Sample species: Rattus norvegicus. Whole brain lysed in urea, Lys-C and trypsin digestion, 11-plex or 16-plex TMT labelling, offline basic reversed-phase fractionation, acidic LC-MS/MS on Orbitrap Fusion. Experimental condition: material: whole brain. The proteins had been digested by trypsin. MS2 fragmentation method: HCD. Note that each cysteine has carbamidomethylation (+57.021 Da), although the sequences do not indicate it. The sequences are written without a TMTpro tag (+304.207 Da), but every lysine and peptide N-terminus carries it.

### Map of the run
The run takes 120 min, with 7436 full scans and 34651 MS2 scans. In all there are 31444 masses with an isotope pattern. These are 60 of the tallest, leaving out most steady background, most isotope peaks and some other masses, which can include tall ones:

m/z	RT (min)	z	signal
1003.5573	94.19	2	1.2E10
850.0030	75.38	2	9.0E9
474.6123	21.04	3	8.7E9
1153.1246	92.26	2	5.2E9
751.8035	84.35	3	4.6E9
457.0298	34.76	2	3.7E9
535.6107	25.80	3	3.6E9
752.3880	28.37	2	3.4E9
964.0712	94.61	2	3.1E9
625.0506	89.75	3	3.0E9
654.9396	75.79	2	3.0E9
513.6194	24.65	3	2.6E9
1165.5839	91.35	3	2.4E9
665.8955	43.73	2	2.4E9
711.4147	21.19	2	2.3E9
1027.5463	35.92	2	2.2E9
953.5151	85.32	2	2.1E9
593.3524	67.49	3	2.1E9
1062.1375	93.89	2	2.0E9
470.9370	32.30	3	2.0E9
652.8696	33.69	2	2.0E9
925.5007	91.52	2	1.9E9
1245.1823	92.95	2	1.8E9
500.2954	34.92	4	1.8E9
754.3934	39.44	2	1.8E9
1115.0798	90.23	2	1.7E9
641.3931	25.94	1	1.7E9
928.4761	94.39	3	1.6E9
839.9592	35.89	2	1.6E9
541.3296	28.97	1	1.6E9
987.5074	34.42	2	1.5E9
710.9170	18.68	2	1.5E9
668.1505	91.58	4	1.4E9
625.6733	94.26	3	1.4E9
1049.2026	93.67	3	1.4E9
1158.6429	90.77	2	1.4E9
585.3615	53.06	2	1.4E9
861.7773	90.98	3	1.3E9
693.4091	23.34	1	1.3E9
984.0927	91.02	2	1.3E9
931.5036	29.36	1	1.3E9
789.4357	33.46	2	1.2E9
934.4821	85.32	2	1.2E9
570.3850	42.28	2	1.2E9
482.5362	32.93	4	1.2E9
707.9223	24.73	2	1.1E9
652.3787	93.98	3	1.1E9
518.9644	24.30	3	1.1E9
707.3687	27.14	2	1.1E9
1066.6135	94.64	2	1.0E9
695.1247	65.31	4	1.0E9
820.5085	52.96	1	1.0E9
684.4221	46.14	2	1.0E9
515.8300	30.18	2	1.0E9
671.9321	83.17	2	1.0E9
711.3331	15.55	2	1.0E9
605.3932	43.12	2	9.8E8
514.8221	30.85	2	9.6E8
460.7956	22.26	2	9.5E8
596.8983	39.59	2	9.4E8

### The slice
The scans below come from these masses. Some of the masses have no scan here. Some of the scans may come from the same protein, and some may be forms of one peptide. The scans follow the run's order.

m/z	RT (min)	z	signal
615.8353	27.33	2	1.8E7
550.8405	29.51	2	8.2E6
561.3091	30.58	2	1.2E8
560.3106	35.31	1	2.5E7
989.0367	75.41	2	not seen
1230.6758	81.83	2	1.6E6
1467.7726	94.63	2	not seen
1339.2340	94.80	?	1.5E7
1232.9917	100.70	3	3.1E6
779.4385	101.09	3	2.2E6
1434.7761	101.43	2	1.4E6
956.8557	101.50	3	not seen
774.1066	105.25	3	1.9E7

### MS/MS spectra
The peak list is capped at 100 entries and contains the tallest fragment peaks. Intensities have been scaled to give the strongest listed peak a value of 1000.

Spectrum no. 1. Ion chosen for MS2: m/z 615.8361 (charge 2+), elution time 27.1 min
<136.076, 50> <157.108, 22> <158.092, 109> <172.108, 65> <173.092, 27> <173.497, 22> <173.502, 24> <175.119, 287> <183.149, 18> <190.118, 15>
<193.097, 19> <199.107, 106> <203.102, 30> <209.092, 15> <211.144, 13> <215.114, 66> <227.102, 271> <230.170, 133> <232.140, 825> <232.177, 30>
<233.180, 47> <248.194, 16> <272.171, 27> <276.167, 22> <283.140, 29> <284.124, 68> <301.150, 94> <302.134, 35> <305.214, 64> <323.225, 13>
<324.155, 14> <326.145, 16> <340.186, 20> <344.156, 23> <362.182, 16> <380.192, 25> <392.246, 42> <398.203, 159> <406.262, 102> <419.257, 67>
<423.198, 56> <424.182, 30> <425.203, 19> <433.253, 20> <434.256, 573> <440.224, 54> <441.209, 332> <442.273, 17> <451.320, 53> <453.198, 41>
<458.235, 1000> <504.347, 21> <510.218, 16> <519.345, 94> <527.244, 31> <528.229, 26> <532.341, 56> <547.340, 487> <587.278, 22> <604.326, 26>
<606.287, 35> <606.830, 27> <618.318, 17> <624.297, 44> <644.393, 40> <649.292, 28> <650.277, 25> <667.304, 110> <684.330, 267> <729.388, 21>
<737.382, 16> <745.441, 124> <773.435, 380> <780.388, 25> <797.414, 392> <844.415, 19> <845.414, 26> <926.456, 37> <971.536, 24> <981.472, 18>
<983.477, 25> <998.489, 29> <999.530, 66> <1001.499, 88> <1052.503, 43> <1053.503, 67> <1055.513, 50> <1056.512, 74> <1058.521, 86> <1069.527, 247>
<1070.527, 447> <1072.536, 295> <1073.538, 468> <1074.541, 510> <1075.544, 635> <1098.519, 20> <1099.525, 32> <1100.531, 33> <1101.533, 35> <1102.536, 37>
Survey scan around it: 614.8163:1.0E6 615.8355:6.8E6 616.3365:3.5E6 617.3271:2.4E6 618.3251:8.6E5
Candidate: ELPEPEGR [99%]
Identified fragments: 175.12 (y1), 232.14 (y2), 458.24 (y4), 587.28 (y5), 684.33 (y6), 797.41 (y7), 434.26 (b1), 547.34 (b2), 644.39 (b3), 773.44 (b4), 999.53 (b6), 157.11 (y1-H2O), 158.09 (y1-NH3), 215.11 (y2-NH3), 344.16 (y3-NH3), 440.22 (y4-H2O), 441.21 (y4-NH3), 667.30 (y6-NH3), 780.39 (y7-NH3), 406.26 (a1), 519.35 (a2), 745.44 (a4), 971.54 (a6), 606.83 (p-H2O++), 183.15 (internal LP-CO), 199.11 (internal PE-CO), 209.09 (internal PE-H2O), 211.14 (internal LP), 227.10 (internal PE), 284.12 (internal PEG), 324.16 (internal PEP), 340.19 (internal LPE), 453.20 (internal PEPE), 510.22 (internal PEPEG), 305.21 (cleaved tag)

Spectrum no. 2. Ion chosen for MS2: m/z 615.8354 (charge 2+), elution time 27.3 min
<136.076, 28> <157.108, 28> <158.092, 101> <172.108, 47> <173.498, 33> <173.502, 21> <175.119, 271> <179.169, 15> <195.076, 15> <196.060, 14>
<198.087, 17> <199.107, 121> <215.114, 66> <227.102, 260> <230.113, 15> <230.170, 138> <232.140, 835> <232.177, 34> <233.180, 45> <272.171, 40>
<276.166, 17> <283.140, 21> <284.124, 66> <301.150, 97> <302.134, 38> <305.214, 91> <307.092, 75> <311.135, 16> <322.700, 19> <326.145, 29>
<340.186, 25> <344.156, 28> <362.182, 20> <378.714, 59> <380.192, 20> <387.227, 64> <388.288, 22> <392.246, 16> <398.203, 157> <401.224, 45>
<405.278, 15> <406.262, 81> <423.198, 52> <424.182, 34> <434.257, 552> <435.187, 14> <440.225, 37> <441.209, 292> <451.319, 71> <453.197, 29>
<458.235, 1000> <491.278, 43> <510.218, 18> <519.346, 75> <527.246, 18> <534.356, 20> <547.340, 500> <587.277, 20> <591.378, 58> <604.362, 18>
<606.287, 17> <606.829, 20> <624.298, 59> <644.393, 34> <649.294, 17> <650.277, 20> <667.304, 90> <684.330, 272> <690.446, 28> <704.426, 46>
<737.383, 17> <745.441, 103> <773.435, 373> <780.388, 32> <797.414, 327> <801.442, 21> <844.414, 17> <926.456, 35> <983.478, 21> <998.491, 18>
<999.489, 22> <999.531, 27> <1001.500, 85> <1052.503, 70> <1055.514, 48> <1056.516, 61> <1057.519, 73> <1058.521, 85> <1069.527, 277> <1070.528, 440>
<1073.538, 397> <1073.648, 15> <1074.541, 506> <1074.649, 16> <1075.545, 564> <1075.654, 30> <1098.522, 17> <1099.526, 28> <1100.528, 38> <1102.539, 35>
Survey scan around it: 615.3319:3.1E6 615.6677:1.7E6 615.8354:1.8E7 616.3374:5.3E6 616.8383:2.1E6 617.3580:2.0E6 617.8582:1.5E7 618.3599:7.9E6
Same precursor as scan 1 and at about the same time. Shared peaks include that scan's b4, b6, y1, y2, y4, y5, y6 and y7.
Candidate: ELPEPEGR [99%]
Identified fragments: 175.12 (y1), 232.14 (y2), 458.24 (y4), 587.28 (y5), 684.33 (y6), 797.41 (y7), 434.26 (b1), 547.34 (b2), 644.39 (b3), 773.44 (b4), 999.53 (b6), 157.11 (y1-H2O), 158.09 (y1-NH3), 215.11 (y2-NH3), 344.16 (y3-NH3), 440.23 (y4-H2O), 441.21 (y4-NH3), 667.30 (y6-NH3), 780.39 (y7-NH3), 406.26 (a1), 519.35 (a2), 745.44 (a4), 606.83 (p-H2O++), 199.11 (internal PE-CO), 227.10 (internal PE), 284.12 (internal PEG), 340.19 (internal LPE), 453.20 (internal PEPE), 510.22 (internal PEPEG), 305.21 (cleaved tag)

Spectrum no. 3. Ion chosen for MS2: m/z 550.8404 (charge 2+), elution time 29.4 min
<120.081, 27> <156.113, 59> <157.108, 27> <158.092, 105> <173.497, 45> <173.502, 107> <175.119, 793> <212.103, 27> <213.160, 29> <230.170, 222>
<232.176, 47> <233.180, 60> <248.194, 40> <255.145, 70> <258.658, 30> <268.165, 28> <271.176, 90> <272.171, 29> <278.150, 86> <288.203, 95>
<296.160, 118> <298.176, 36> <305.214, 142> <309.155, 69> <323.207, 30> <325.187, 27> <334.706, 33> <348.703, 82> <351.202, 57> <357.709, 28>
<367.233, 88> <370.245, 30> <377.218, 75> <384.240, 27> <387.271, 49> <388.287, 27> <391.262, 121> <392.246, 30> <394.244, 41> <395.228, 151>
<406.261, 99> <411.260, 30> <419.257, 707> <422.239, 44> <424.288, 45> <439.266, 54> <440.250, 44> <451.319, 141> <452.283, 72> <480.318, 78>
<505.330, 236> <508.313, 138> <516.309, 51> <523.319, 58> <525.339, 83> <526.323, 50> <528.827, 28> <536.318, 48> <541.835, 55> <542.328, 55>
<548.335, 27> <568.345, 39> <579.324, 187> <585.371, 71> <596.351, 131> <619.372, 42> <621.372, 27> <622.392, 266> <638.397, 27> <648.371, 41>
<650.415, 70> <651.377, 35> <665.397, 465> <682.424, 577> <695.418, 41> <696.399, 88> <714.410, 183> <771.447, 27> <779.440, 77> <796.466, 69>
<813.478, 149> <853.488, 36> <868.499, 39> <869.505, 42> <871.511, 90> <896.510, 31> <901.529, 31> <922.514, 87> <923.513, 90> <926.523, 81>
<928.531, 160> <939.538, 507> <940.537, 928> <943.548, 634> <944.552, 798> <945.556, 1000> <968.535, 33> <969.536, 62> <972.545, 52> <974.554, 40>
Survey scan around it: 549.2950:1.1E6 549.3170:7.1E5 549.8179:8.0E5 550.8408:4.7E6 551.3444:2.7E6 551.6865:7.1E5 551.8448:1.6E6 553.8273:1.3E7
Candidate: NPPTVLR [95%]
Identified fragments: 175.12 (y1), 288.20 (y2), 387.27 (y3), 585.37 (y5), 682.42 (y6), 419.26 (b1), 516.31 (b2), 714.41 (b4), 813.48 (b5), 157.11 (y1-H2O), 158.09 (y1-NH3), 271.18 (y2-NH3), 370.25 (y3-NH3), 568.35 (y5-NH3), 665.40 (y6-NH3), 696.40 (b4-H2O), 391.26 (a1), 541.84 (p-H2O++), 542.33 (p-NH3++), 278.15 (internal PPT-H2O), 296.16 (internal PPT), 298.18 (internal PTV), 395.23 (internal PPTV), 411.26 (internal PTVL), 508.31 (internal PPTVL), 305.21 (cleaved tag)

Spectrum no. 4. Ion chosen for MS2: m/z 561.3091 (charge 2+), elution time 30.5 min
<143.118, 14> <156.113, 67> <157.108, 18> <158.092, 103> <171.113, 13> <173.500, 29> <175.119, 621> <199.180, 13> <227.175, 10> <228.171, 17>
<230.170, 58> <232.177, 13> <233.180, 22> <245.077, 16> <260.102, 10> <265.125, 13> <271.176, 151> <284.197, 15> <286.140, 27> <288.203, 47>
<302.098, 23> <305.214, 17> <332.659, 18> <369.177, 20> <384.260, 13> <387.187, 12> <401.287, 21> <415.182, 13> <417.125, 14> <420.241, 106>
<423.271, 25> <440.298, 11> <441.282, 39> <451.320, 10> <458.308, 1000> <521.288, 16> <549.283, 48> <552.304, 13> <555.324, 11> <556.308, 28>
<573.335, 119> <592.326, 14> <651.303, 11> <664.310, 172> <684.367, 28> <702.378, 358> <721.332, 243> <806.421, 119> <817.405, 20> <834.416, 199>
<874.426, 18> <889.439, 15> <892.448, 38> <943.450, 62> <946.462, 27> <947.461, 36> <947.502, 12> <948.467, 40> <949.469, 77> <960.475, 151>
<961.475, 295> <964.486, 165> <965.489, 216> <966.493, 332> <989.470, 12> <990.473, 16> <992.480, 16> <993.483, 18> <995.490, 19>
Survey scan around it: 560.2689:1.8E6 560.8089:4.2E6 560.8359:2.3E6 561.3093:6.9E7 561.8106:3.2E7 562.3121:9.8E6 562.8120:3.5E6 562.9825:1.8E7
Candidate: DEDGLLR [99%]
Identified fragments: 175.12 (y1), 288.20 (y2), 401.29 (y3), 458.31 (y4), 573.34 (y5), 702.38 (y6), 420.24 (b1), 549.28 (b2), 664.31 (b3), 721.33 (b4), 834.42 (b5), 947.50 (b6), 157.11 (y1-H2O), 158.09 (y1-NH3), 271.18 (y2-NH3), 384.26 (y3-NH3), 440.30 (y4-H2O), 441.28 (y4-NH3), 555.32 (y5-H2O), 556.31 (y5-NH3), 684.37 (y6-H2O), 521.29 (a2), 806.42 (a5), 552.30 (p-H2O++), 143.12 (internal GL-CO), 171.11 (internal GL), 199.18 (internal LL-CO), 227.18 (internal LL), 245.08 (internal ED), 284.20 (internal GLL), 286.14 (internal DGL), 302.10 (internal EDG), 415.18 (internal EDGL), 305.21 (cleaved tag)

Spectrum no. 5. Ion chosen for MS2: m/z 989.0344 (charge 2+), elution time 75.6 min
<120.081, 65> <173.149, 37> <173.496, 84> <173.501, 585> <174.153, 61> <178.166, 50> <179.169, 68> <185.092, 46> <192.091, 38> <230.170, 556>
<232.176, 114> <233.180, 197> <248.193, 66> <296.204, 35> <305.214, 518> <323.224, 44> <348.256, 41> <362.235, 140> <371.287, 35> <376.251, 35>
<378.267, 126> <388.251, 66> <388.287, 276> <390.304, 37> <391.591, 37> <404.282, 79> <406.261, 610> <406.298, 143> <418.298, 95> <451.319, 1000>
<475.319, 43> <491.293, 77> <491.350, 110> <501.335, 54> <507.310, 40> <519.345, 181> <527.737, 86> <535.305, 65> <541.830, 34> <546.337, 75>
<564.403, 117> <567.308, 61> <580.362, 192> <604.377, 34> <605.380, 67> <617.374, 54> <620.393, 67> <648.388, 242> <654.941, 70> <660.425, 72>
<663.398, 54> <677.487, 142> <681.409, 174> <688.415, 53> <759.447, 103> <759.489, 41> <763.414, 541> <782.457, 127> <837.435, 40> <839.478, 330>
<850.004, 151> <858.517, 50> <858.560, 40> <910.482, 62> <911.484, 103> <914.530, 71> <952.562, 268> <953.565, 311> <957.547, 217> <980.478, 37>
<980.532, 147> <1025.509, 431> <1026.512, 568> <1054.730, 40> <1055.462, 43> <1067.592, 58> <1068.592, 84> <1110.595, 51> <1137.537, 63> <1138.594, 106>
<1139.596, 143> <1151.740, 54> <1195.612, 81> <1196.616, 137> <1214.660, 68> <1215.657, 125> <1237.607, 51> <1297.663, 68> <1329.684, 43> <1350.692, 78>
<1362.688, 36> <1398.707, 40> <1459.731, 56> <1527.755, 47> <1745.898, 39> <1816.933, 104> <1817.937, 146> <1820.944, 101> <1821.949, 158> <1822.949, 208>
Candidate: TLEDFDLGTTEK [99%]
Identified fragments: 451.32 (y1), 580.36 (y2), 681.41 (y3), 782.46 (y4), 839.48 (y5), 952.56 (y6), 1067.59 (y7), 1214.66 (y8), 1329.68 (y9), 406.26 (b1), 519.35 (b2), 648.39 (b3), 763.41 (b4), 910.48 (b5), 1025.51 (b6), 1138.59 (b7), 1195.61 (b8), 663.40 (y3-H2O), 501.34 (b2-H2O), 378.27 (a1), 491.35 (a2), 620.39 (a3), 1110.60 (a7), 980.53 (p-NH3++), 120.08 (immonium F), 305.21 (cleaved tag), 953.57 (y6 iso1), 1139.60 (b7 iso1)

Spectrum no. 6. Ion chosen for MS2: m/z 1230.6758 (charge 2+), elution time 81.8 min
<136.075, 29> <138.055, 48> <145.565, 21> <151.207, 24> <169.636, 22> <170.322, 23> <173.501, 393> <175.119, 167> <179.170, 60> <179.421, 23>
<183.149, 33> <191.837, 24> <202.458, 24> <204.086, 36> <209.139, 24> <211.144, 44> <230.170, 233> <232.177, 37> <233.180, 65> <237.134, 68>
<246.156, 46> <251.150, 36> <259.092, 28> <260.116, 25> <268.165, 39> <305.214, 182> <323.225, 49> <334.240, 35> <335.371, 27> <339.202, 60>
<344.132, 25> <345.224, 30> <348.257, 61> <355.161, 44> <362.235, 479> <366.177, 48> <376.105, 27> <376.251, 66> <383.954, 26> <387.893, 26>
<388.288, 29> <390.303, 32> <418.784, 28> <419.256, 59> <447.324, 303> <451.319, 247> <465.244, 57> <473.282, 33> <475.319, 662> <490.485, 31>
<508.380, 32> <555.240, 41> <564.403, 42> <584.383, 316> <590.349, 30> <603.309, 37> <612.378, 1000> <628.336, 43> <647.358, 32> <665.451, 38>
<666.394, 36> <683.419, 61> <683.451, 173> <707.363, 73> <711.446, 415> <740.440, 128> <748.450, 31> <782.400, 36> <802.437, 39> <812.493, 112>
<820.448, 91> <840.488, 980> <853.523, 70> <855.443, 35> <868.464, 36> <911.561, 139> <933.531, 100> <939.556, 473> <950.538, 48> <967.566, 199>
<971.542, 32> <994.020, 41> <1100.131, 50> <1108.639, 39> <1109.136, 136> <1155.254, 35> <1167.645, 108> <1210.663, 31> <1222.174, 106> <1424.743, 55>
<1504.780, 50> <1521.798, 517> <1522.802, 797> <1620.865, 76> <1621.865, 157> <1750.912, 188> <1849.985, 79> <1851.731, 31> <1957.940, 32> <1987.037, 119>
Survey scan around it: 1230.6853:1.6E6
Candidate: GIHVEVPGAEAENLGPLQVAR [99%]
Identified fragments: 175.12 (y1), 246.16 (y2), 345.22 (y3), 473.28 (y4), 683.42 (y6), 740.44 (y7), 853.52 (y8), 967.57 (y9), 1167.65 (y11), 1424.74 (y14), 1521.80 (y15), 1620.87 (y16), 362.24 (b1), 475.32 (b2), 612.38 (b3), 711.45 (b4), 840.49 (b5), 939.56 (b6), 647.36 (b10++), 666.39 (y6-NH3), 950.54 (y9-NH3), 1504.78 (y15-NH3), 334.24 (a1), 447.32 (a2), 584.38 (a3), 683.45 (a4), 812.49 (a5), 911.56 (a6), 1222.17 (p-NH3++), 183.15 (internal PL-CO), 209.14 (internal HV-CO), 211.14 (internal PL), 237.13 (internal HV), 251.15 (internal IH), 268.17 (internal LGP), 339.20 (internal PLQ), 355.16 (internal PGAE), 366.18 (internal HVE), 465.24 (internal HVEV), 555.24 (internal PGAEAE), 305.21 (cleaved tag), 1522.80 (y15 iso1)

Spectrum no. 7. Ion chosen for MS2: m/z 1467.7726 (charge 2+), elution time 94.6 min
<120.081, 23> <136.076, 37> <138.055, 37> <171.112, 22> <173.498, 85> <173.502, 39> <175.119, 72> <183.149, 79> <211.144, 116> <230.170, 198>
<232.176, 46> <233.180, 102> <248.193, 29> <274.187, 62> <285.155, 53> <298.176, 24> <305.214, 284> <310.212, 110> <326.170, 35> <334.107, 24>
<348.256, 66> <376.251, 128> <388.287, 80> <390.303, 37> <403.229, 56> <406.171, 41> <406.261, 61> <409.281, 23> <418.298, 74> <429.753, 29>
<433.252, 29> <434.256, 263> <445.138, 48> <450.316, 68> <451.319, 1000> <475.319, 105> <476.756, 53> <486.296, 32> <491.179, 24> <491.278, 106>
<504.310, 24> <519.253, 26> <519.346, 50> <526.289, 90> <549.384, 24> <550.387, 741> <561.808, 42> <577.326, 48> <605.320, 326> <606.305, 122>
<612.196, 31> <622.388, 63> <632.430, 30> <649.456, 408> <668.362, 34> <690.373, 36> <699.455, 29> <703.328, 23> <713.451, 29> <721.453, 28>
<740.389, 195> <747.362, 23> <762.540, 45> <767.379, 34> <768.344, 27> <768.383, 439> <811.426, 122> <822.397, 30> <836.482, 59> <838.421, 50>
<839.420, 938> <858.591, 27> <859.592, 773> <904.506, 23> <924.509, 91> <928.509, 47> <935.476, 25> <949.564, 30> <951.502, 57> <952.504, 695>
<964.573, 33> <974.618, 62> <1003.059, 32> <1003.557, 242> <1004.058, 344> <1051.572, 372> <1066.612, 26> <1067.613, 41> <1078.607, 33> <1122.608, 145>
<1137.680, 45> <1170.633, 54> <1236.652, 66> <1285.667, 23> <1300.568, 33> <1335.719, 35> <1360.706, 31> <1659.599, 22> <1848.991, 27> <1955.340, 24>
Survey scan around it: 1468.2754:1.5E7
Candidate: EGNYAIVANVESMDYDPLVVK [99%]
Identified fragments: 451.32 (y1), 550.39 (y2), 649.46 (y3), 762.54 (y4), 859.59 (y5), 974.62 (y6), 1137.68 (y7), 434.26 (b1), 491.28 (b2), 605.32 (b3), 768.38 (b4), 839.42 (b5), 952.50 (b6), 1051.57 (b7), 1122.61 (b8), 1236.65 (b9), 1335.72 (b10), 632.43 (y3-NH3), 822.40 (b5-NH3), 935.48 (b6-NH3), 406.26 (a1), 577.33 (a3), 740.39 (a4), 811.43 (a5), 924.51 (a6), 171.11 (internal VA), 183.15 (internal PL-CO), 211.14 (internal PL), 285.16 (internal VAN), 310.21 (internal PLV), 326.17 (internal DPL), 334.11 (internal SMD), 406.17 (internal GNYA), 409.28 (internal PLVV), 491.18 (internal DYDP), 136.08 (immonium Y), 305.21 (cleaved tag)

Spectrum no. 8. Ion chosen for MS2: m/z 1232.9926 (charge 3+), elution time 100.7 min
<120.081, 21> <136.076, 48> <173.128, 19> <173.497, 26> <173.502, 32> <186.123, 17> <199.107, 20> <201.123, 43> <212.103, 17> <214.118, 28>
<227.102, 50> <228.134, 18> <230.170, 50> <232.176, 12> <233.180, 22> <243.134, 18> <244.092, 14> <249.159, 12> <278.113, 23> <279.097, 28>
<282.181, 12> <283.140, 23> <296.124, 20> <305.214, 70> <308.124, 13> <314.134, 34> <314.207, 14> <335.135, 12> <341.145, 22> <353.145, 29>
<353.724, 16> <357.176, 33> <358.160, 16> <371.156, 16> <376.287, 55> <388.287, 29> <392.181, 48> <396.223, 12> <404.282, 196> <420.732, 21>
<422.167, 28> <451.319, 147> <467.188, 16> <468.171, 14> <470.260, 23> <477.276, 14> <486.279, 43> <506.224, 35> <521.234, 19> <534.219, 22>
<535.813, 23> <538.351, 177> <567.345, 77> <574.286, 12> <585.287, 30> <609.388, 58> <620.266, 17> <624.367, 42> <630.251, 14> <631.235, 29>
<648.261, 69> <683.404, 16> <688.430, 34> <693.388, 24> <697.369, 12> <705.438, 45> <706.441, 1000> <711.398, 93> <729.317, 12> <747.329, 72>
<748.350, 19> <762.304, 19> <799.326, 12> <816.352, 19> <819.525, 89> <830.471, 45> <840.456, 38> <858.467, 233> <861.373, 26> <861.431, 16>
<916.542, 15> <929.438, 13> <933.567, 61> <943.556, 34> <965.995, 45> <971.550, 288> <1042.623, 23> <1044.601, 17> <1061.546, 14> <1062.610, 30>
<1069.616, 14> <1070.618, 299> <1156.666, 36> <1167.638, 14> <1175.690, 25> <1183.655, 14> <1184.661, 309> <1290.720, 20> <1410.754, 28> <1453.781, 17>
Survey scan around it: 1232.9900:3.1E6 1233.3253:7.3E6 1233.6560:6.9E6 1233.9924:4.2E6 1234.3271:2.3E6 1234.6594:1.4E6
Candidate: VYGSFLVNPESGYNVSLLYDLENLPASK [99%]
Identified fragments: 451.32 (y1), 538.35 (y2), 609.39 (y3), 706.44 (y4), 353.72 (y4++), 819.53 (y5), 933.57 (y6), 1062.61 (y7), 1175.69 (y8), 1290.72 (y9), 1453.78 (y10), 404.28 (b1), 567.35 (b2), 624.37 (b3), 711.40 (b4), 858.47 (b5), 971.55 (b6), 1070.62 (b7), 1184.66 (b8), 1410.75 (b10), 688.43 (y4-H2O), 916.54 (y6-NH3), 1044.60 (y7-H2O), 693.39 (b4-H2O), 840.46 (b5-H2O), 1167.64 (b8-NH3), 376.29 (a1), 683.40 (a4), 830.47 (a5), 943.56 (a6), 1042.62 (a7), 1156.67 (a8), 173.13 (internal SL-CO), 186.12 (internal VN-CO), 199.11 (internal PE-CO), 201.12 (internal SL), 212.10 (internal NP), 214.12 (internal VN), 227.10 (internal PE), 228.13 (internal NL), 243.13 (internal LE), 244.09 (internal EN), 278.11 (internal YN), 279.10 (internal YD), 282.18 (internal LPA), 296.12 (internal PES-H2O), 308.12 (internal YGS), 314.13 (internal PES), 314.21 (internal SLL), 335.14 (internal GYN), 341.15 (internal NPE), 357.18 (internal LEN), 358.16 (internal DLE), 371.16 (internal PESG), 392.18 (internal LYD), 396.22 (internal NLPA), 422.17 (internal SGYN), 470.26 (internal LENL), 534.22 (internal PESGY), 648.26 (internal PESGYN), 120.08 (immonium F), 136.08 (immonium Y), 305.21 (cleaved tag)

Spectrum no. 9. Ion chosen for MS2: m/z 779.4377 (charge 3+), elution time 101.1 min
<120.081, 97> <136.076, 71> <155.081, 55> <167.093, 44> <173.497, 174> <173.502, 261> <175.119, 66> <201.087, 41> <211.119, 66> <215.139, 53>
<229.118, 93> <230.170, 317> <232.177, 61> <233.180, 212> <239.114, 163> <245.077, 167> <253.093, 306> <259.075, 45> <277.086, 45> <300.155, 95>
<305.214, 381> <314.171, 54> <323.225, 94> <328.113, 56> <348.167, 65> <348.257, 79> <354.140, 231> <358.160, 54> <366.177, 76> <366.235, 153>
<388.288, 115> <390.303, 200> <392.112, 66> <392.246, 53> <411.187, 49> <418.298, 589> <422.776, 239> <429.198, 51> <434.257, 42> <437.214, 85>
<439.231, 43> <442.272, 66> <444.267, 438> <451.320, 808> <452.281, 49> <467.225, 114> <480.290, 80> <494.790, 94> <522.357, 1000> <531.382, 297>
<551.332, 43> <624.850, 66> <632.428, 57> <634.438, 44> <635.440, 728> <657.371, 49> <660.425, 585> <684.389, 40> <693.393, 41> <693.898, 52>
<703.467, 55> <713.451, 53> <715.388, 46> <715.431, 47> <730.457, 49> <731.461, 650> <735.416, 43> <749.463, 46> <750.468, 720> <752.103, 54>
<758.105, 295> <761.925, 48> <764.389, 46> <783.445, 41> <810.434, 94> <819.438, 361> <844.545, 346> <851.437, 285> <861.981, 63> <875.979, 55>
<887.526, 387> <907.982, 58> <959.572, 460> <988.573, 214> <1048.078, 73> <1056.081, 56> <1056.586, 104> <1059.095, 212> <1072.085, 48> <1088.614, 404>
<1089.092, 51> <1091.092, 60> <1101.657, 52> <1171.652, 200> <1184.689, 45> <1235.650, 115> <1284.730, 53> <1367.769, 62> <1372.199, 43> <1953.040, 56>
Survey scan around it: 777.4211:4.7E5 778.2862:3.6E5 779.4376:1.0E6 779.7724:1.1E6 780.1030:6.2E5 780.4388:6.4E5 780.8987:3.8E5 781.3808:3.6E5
Candidate: LLEALDEM(+15.99)LTHDIAK [99%]
Identified fragments: 451.32 (y1), 522.36 (y2), 635.44 (y3), 750.47 (y4), 887.53 (y5), 444.27 (y5++), 988.57 (y6), 494.79 (y6++), 1101.66 (y7), 551.33 (y7++), 624.85 (y8++), 418.30 (b1), 531.38 (b2), 660.43 (b3), 731.46 (b4), 844.55 (b5), 959.57 (b6), 1088.61 (b7), 1235.65 (b8), 851.44 (b12++), 907.98 (b13++), 1184.69 (y8-CH4SO), 713.45 (b4-H2O), 1171.65 (b8-CH4SO), 1284.73 (b9-CH4SO), 390.30 (a1), 632.43 (a3), 703.47 (a4), 758.11 (p-CH4SO+++), 201.09 (internal EA), 211.12 (internal TH-CO), 215.14 (internal LT), 229.12 (internal LD), 239.11 (internal TH), 245.08 (internal DE), 253.09 (internal HD), 259.08 (internal EM(+15.99)-H2O), 277.09 (internal EM(+15.99)), 300.16 (internal ALD), 314.17 (internal LEA), 354.14 (internal THD), 358.16 (internal LDE), 366.18 (internal HDI), 392.11 (internal DEM(+15.99)), 429.20 (internal EALD), 437.21 (internal HDIA), 467.23 (internal LTHD), 305.21 (cleaved tag)

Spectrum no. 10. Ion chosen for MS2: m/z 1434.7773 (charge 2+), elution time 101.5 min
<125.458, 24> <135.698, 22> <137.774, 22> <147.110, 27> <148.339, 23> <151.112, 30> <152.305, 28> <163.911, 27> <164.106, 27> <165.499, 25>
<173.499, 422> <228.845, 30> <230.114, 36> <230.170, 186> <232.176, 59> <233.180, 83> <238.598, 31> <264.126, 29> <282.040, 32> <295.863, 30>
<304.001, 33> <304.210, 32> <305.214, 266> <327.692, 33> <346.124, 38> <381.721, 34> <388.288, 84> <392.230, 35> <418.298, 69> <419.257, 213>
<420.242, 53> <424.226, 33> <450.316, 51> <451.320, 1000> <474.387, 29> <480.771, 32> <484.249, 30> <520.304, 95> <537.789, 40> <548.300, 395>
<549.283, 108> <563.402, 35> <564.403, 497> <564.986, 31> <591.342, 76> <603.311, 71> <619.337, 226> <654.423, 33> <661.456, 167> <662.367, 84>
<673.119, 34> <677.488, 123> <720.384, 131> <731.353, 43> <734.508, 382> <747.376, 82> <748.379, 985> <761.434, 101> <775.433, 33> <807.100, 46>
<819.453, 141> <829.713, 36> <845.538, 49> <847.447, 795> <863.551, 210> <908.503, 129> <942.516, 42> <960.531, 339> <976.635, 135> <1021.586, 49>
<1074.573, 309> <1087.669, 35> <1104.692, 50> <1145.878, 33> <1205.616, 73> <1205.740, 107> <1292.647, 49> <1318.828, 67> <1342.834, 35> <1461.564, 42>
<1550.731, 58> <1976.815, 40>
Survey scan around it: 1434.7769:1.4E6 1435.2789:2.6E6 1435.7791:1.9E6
Candidate: NEAEVINMSEELTQLEGILK [99%]
Identified fragments: 451.32 (y1), 564.40 (y2), 677.49 (y3), 734.51 (y4), 863.55 (y5), 976.64 (y6), 1104.69 (y7), 1205.74 (y8), 1318.83 (y9), 419.26 (b1), 548.30 (b2), 619.34 (b3), 748.38 (b4), 847.45 (b5), 960.53 (b6), 1074.57 (b7), 1205.62 (b8), 1292.65 (b9), 1550.73 (b11), 845.54 (y5-H2O), 1087.67 (y7-NH3), 731.35 (b4-NH3), 942.52 (b6-H2O), 520.30 (a2), 591.34 (a3), 720.38 (a4), 819.45 (a5), 230.11 (internal TQ), 346.12 (internal SEE), 305.21 (cleaved tag)

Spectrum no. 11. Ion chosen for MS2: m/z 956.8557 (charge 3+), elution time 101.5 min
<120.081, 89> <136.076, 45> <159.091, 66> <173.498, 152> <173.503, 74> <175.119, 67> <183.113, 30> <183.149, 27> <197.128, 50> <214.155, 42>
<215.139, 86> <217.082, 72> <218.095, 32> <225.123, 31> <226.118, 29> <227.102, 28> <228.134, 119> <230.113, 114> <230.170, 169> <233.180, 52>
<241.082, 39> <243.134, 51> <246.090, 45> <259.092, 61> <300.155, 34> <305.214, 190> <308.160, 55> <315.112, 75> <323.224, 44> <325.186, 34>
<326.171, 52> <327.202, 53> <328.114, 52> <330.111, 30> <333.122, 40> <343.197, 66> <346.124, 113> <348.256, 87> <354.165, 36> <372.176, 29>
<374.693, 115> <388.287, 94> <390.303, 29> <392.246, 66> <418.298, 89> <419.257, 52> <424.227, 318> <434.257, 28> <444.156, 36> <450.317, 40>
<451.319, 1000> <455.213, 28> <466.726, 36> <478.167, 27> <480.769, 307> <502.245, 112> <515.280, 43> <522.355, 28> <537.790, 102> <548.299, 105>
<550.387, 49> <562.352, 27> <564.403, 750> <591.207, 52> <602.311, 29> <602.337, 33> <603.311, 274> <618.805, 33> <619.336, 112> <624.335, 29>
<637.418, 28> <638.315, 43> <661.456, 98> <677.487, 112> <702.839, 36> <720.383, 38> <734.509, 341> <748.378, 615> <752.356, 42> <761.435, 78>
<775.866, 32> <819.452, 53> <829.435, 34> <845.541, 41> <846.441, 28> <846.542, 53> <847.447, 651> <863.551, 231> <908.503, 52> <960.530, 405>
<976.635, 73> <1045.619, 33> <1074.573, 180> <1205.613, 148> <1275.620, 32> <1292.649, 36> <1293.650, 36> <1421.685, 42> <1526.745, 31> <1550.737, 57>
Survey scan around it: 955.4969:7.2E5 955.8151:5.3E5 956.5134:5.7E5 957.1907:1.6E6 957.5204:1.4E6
The same neutral mass as scan 10, in a different charge state and at about the same time. The peaks in common include that scan's b9, b11, y1, y2, y3, y4, y5 and y6.
Candidate: NEAEVINMSEELTQLEGILK [99%]
Identified fragments: 451.32 (y1), 564.40 (y2), 677.49 (y3), 734.51 (y4), 863.55 (y5), 976.64 (y6), 419.26 (b1), 548.30 (b2), 619.34 (b3), 748.38 (b4), 847.45 (b5), 960.53 (b6), 1074.57 (b7), 1205.61 (b8), 1292.65 (b9), 1421.69 (b10), 1550.74 (b11), 845.54 (y5-H2O), 602.31 (b3-NH3), 829.44 (b5-H2O), 1275.62 (b9-NH3), 720.38 (a4), 819.45 (a5), 197.13 (internal LT-H2O), 215.14 (internal LT), 217.08 (internal SE), 218.10 (internal NM-CO), 225.12 (internal EL-H2O), 228.13 (internal IN), 230.11 (internal TQ), 241.08 (internal EE-H2O), 243.13 (internal EL), 246.09 (internal NM), 259.09 (internal EE), 300.16 (internal AEV), 315.11 (internal NMS-H2O), 325.19 (internal LTQ-H2O), 327.20 (internal VIN), 328.11 (internal SEE-H2O), 333.12 (internal NMS), 343.20 (internal LTQ), 346.12 (internal SEE), 354.17 (internal EEL-H2O), 372.18 (internal EEL), 305.21 (cleaved tag), 1293.65 (b9 iso1)

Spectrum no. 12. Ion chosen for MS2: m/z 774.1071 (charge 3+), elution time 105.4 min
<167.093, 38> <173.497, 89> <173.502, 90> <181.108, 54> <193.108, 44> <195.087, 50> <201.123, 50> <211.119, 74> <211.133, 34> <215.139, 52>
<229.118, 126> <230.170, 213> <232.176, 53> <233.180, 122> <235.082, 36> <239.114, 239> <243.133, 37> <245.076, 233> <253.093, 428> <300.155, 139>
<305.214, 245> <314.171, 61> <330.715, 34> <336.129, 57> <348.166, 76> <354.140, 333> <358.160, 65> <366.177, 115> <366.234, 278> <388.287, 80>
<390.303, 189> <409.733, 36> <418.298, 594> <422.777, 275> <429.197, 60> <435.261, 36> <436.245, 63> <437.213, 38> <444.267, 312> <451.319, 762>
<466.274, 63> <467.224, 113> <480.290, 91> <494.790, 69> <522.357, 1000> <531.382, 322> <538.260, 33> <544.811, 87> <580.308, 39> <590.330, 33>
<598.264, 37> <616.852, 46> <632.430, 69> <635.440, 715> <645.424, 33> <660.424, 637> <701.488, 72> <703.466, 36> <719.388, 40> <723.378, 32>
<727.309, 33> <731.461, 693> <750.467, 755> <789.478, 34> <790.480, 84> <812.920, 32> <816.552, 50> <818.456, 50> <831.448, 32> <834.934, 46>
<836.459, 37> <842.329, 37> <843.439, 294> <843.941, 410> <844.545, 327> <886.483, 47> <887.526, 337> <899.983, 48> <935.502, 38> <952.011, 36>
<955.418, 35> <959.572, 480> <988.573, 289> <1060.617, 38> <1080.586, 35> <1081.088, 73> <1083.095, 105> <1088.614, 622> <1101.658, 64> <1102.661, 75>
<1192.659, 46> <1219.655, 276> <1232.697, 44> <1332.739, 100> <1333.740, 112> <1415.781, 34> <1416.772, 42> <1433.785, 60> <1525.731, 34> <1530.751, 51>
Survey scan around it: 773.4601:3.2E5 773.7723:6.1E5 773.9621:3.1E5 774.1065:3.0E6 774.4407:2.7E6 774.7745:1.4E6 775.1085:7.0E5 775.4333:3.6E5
Relative to scan 9, the neutral mass is about 15.99 Da lighter. The peaks in common include that scan's y2, y3, y4, y5, y5++, y6, y6++ and y7. Moved by the same mass, divided by the ion's charge: that scan's b8 to 1219.66, b12++ to 843.44, b13++ to 899.98, y8++ to 616.85.
Candidate: LLEALDEMLTHDIAK [99%]
Identified fragments: 451.32 (y1), 522.36 (y2), 635.44 (y3), 750.47 (y4), 887.53 (y5), 444.27 (y5++), 988.57 (y6), 494.79 (y6++), 1101.66 (y7), 1232.70 (y8), 616.85 (y8++), 952.01 (y14++), 418.30 (b1), 531.38 (b2), 660.42 (b3), 731.46 (b4), 844.55 (b5), 959.57 (b6), 1088.61 (b7), 1219.66 (b8), 1332.74 (b9), 1433.79 (b10), 843.44 (b12++), 899.98 (b13++), 935.50 (b14++), 435.26 (y5-H2O++), 1415.78 (b10-H2O), 390.30 (a1), 632.43 (a3), 703.47 (a4), 816.55 (a5), 1060.62 (a7), 201.12 (internal LD-CO), 211.12 (internal TH-CO), 215.14 (internal LT), 229.12 (internal LD), 239.11 (internal TH), 243.13 (internal LE), 245.08 (internal DE), 253.09 (internal HD), 300.16 (internal ALD), 314.17 (internal LEA), 336.13 (internal THD-H2O), 354.14 (internal THD), 358.16 (internal LDE), 366.18 (internal HDI), 429.20 (internal EALD), 437.21 (internal HDIA), 467.22 (internal LTHD), 305.21 (cleaved tag), 843.94 (b12++ iso1), 1102.66 (y7 iso1), 1333.74 (b9 iso1), 1416.77 (b10-H2O iso1)
Probably co-isolated: EEGVVLEAVAWLAGGTVYR, charge 3, m/z 775.09; its peaks: 719.39 (b4), 723.38 (y7), 818.46 (b5), 836.46 (y8)

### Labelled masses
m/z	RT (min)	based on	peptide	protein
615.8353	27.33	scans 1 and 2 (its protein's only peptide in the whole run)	ELPEPEGR	Sh2d5 (rests on one peptide)
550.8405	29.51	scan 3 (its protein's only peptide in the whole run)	NPPTVLR	Rrs1 (rests on one peptide)
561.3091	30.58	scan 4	DEDGLLR	Clybl
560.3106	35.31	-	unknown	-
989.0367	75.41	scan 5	TLEDFDLGTTEK	Clybl
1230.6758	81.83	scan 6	GIHVEVPGAEAENLGPLQVAR	Etfb
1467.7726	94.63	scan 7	EGNYAIVANVESMDYDPLVVK	Exoc4
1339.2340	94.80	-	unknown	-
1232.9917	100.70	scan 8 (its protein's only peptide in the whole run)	VYGSFLVNPESGYNVSLLYDLENLPASK	Arpc2 (rests on one peptide)
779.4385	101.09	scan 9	LLEALDEM(+15.99)LTHDIAK	Ehd2
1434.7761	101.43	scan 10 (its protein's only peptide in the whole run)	NEAEVINMSEELTQLEGILK	Fryl (rests on one peptide)
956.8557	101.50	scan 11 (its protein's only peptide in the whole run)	NEAEVINMSEELTQLEGILK	Fryl (rests on one peptide)
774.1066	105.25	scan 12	LLEALDEMLTHDIAK	Ehd2

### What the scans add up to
- Scans 4 and 5: 2 peptides of Citramalyl-CoA lyase, mitochondrial (Clybl, Q5I0K3). These scans cover residues 91-102 and 248-254 of its 338 residues.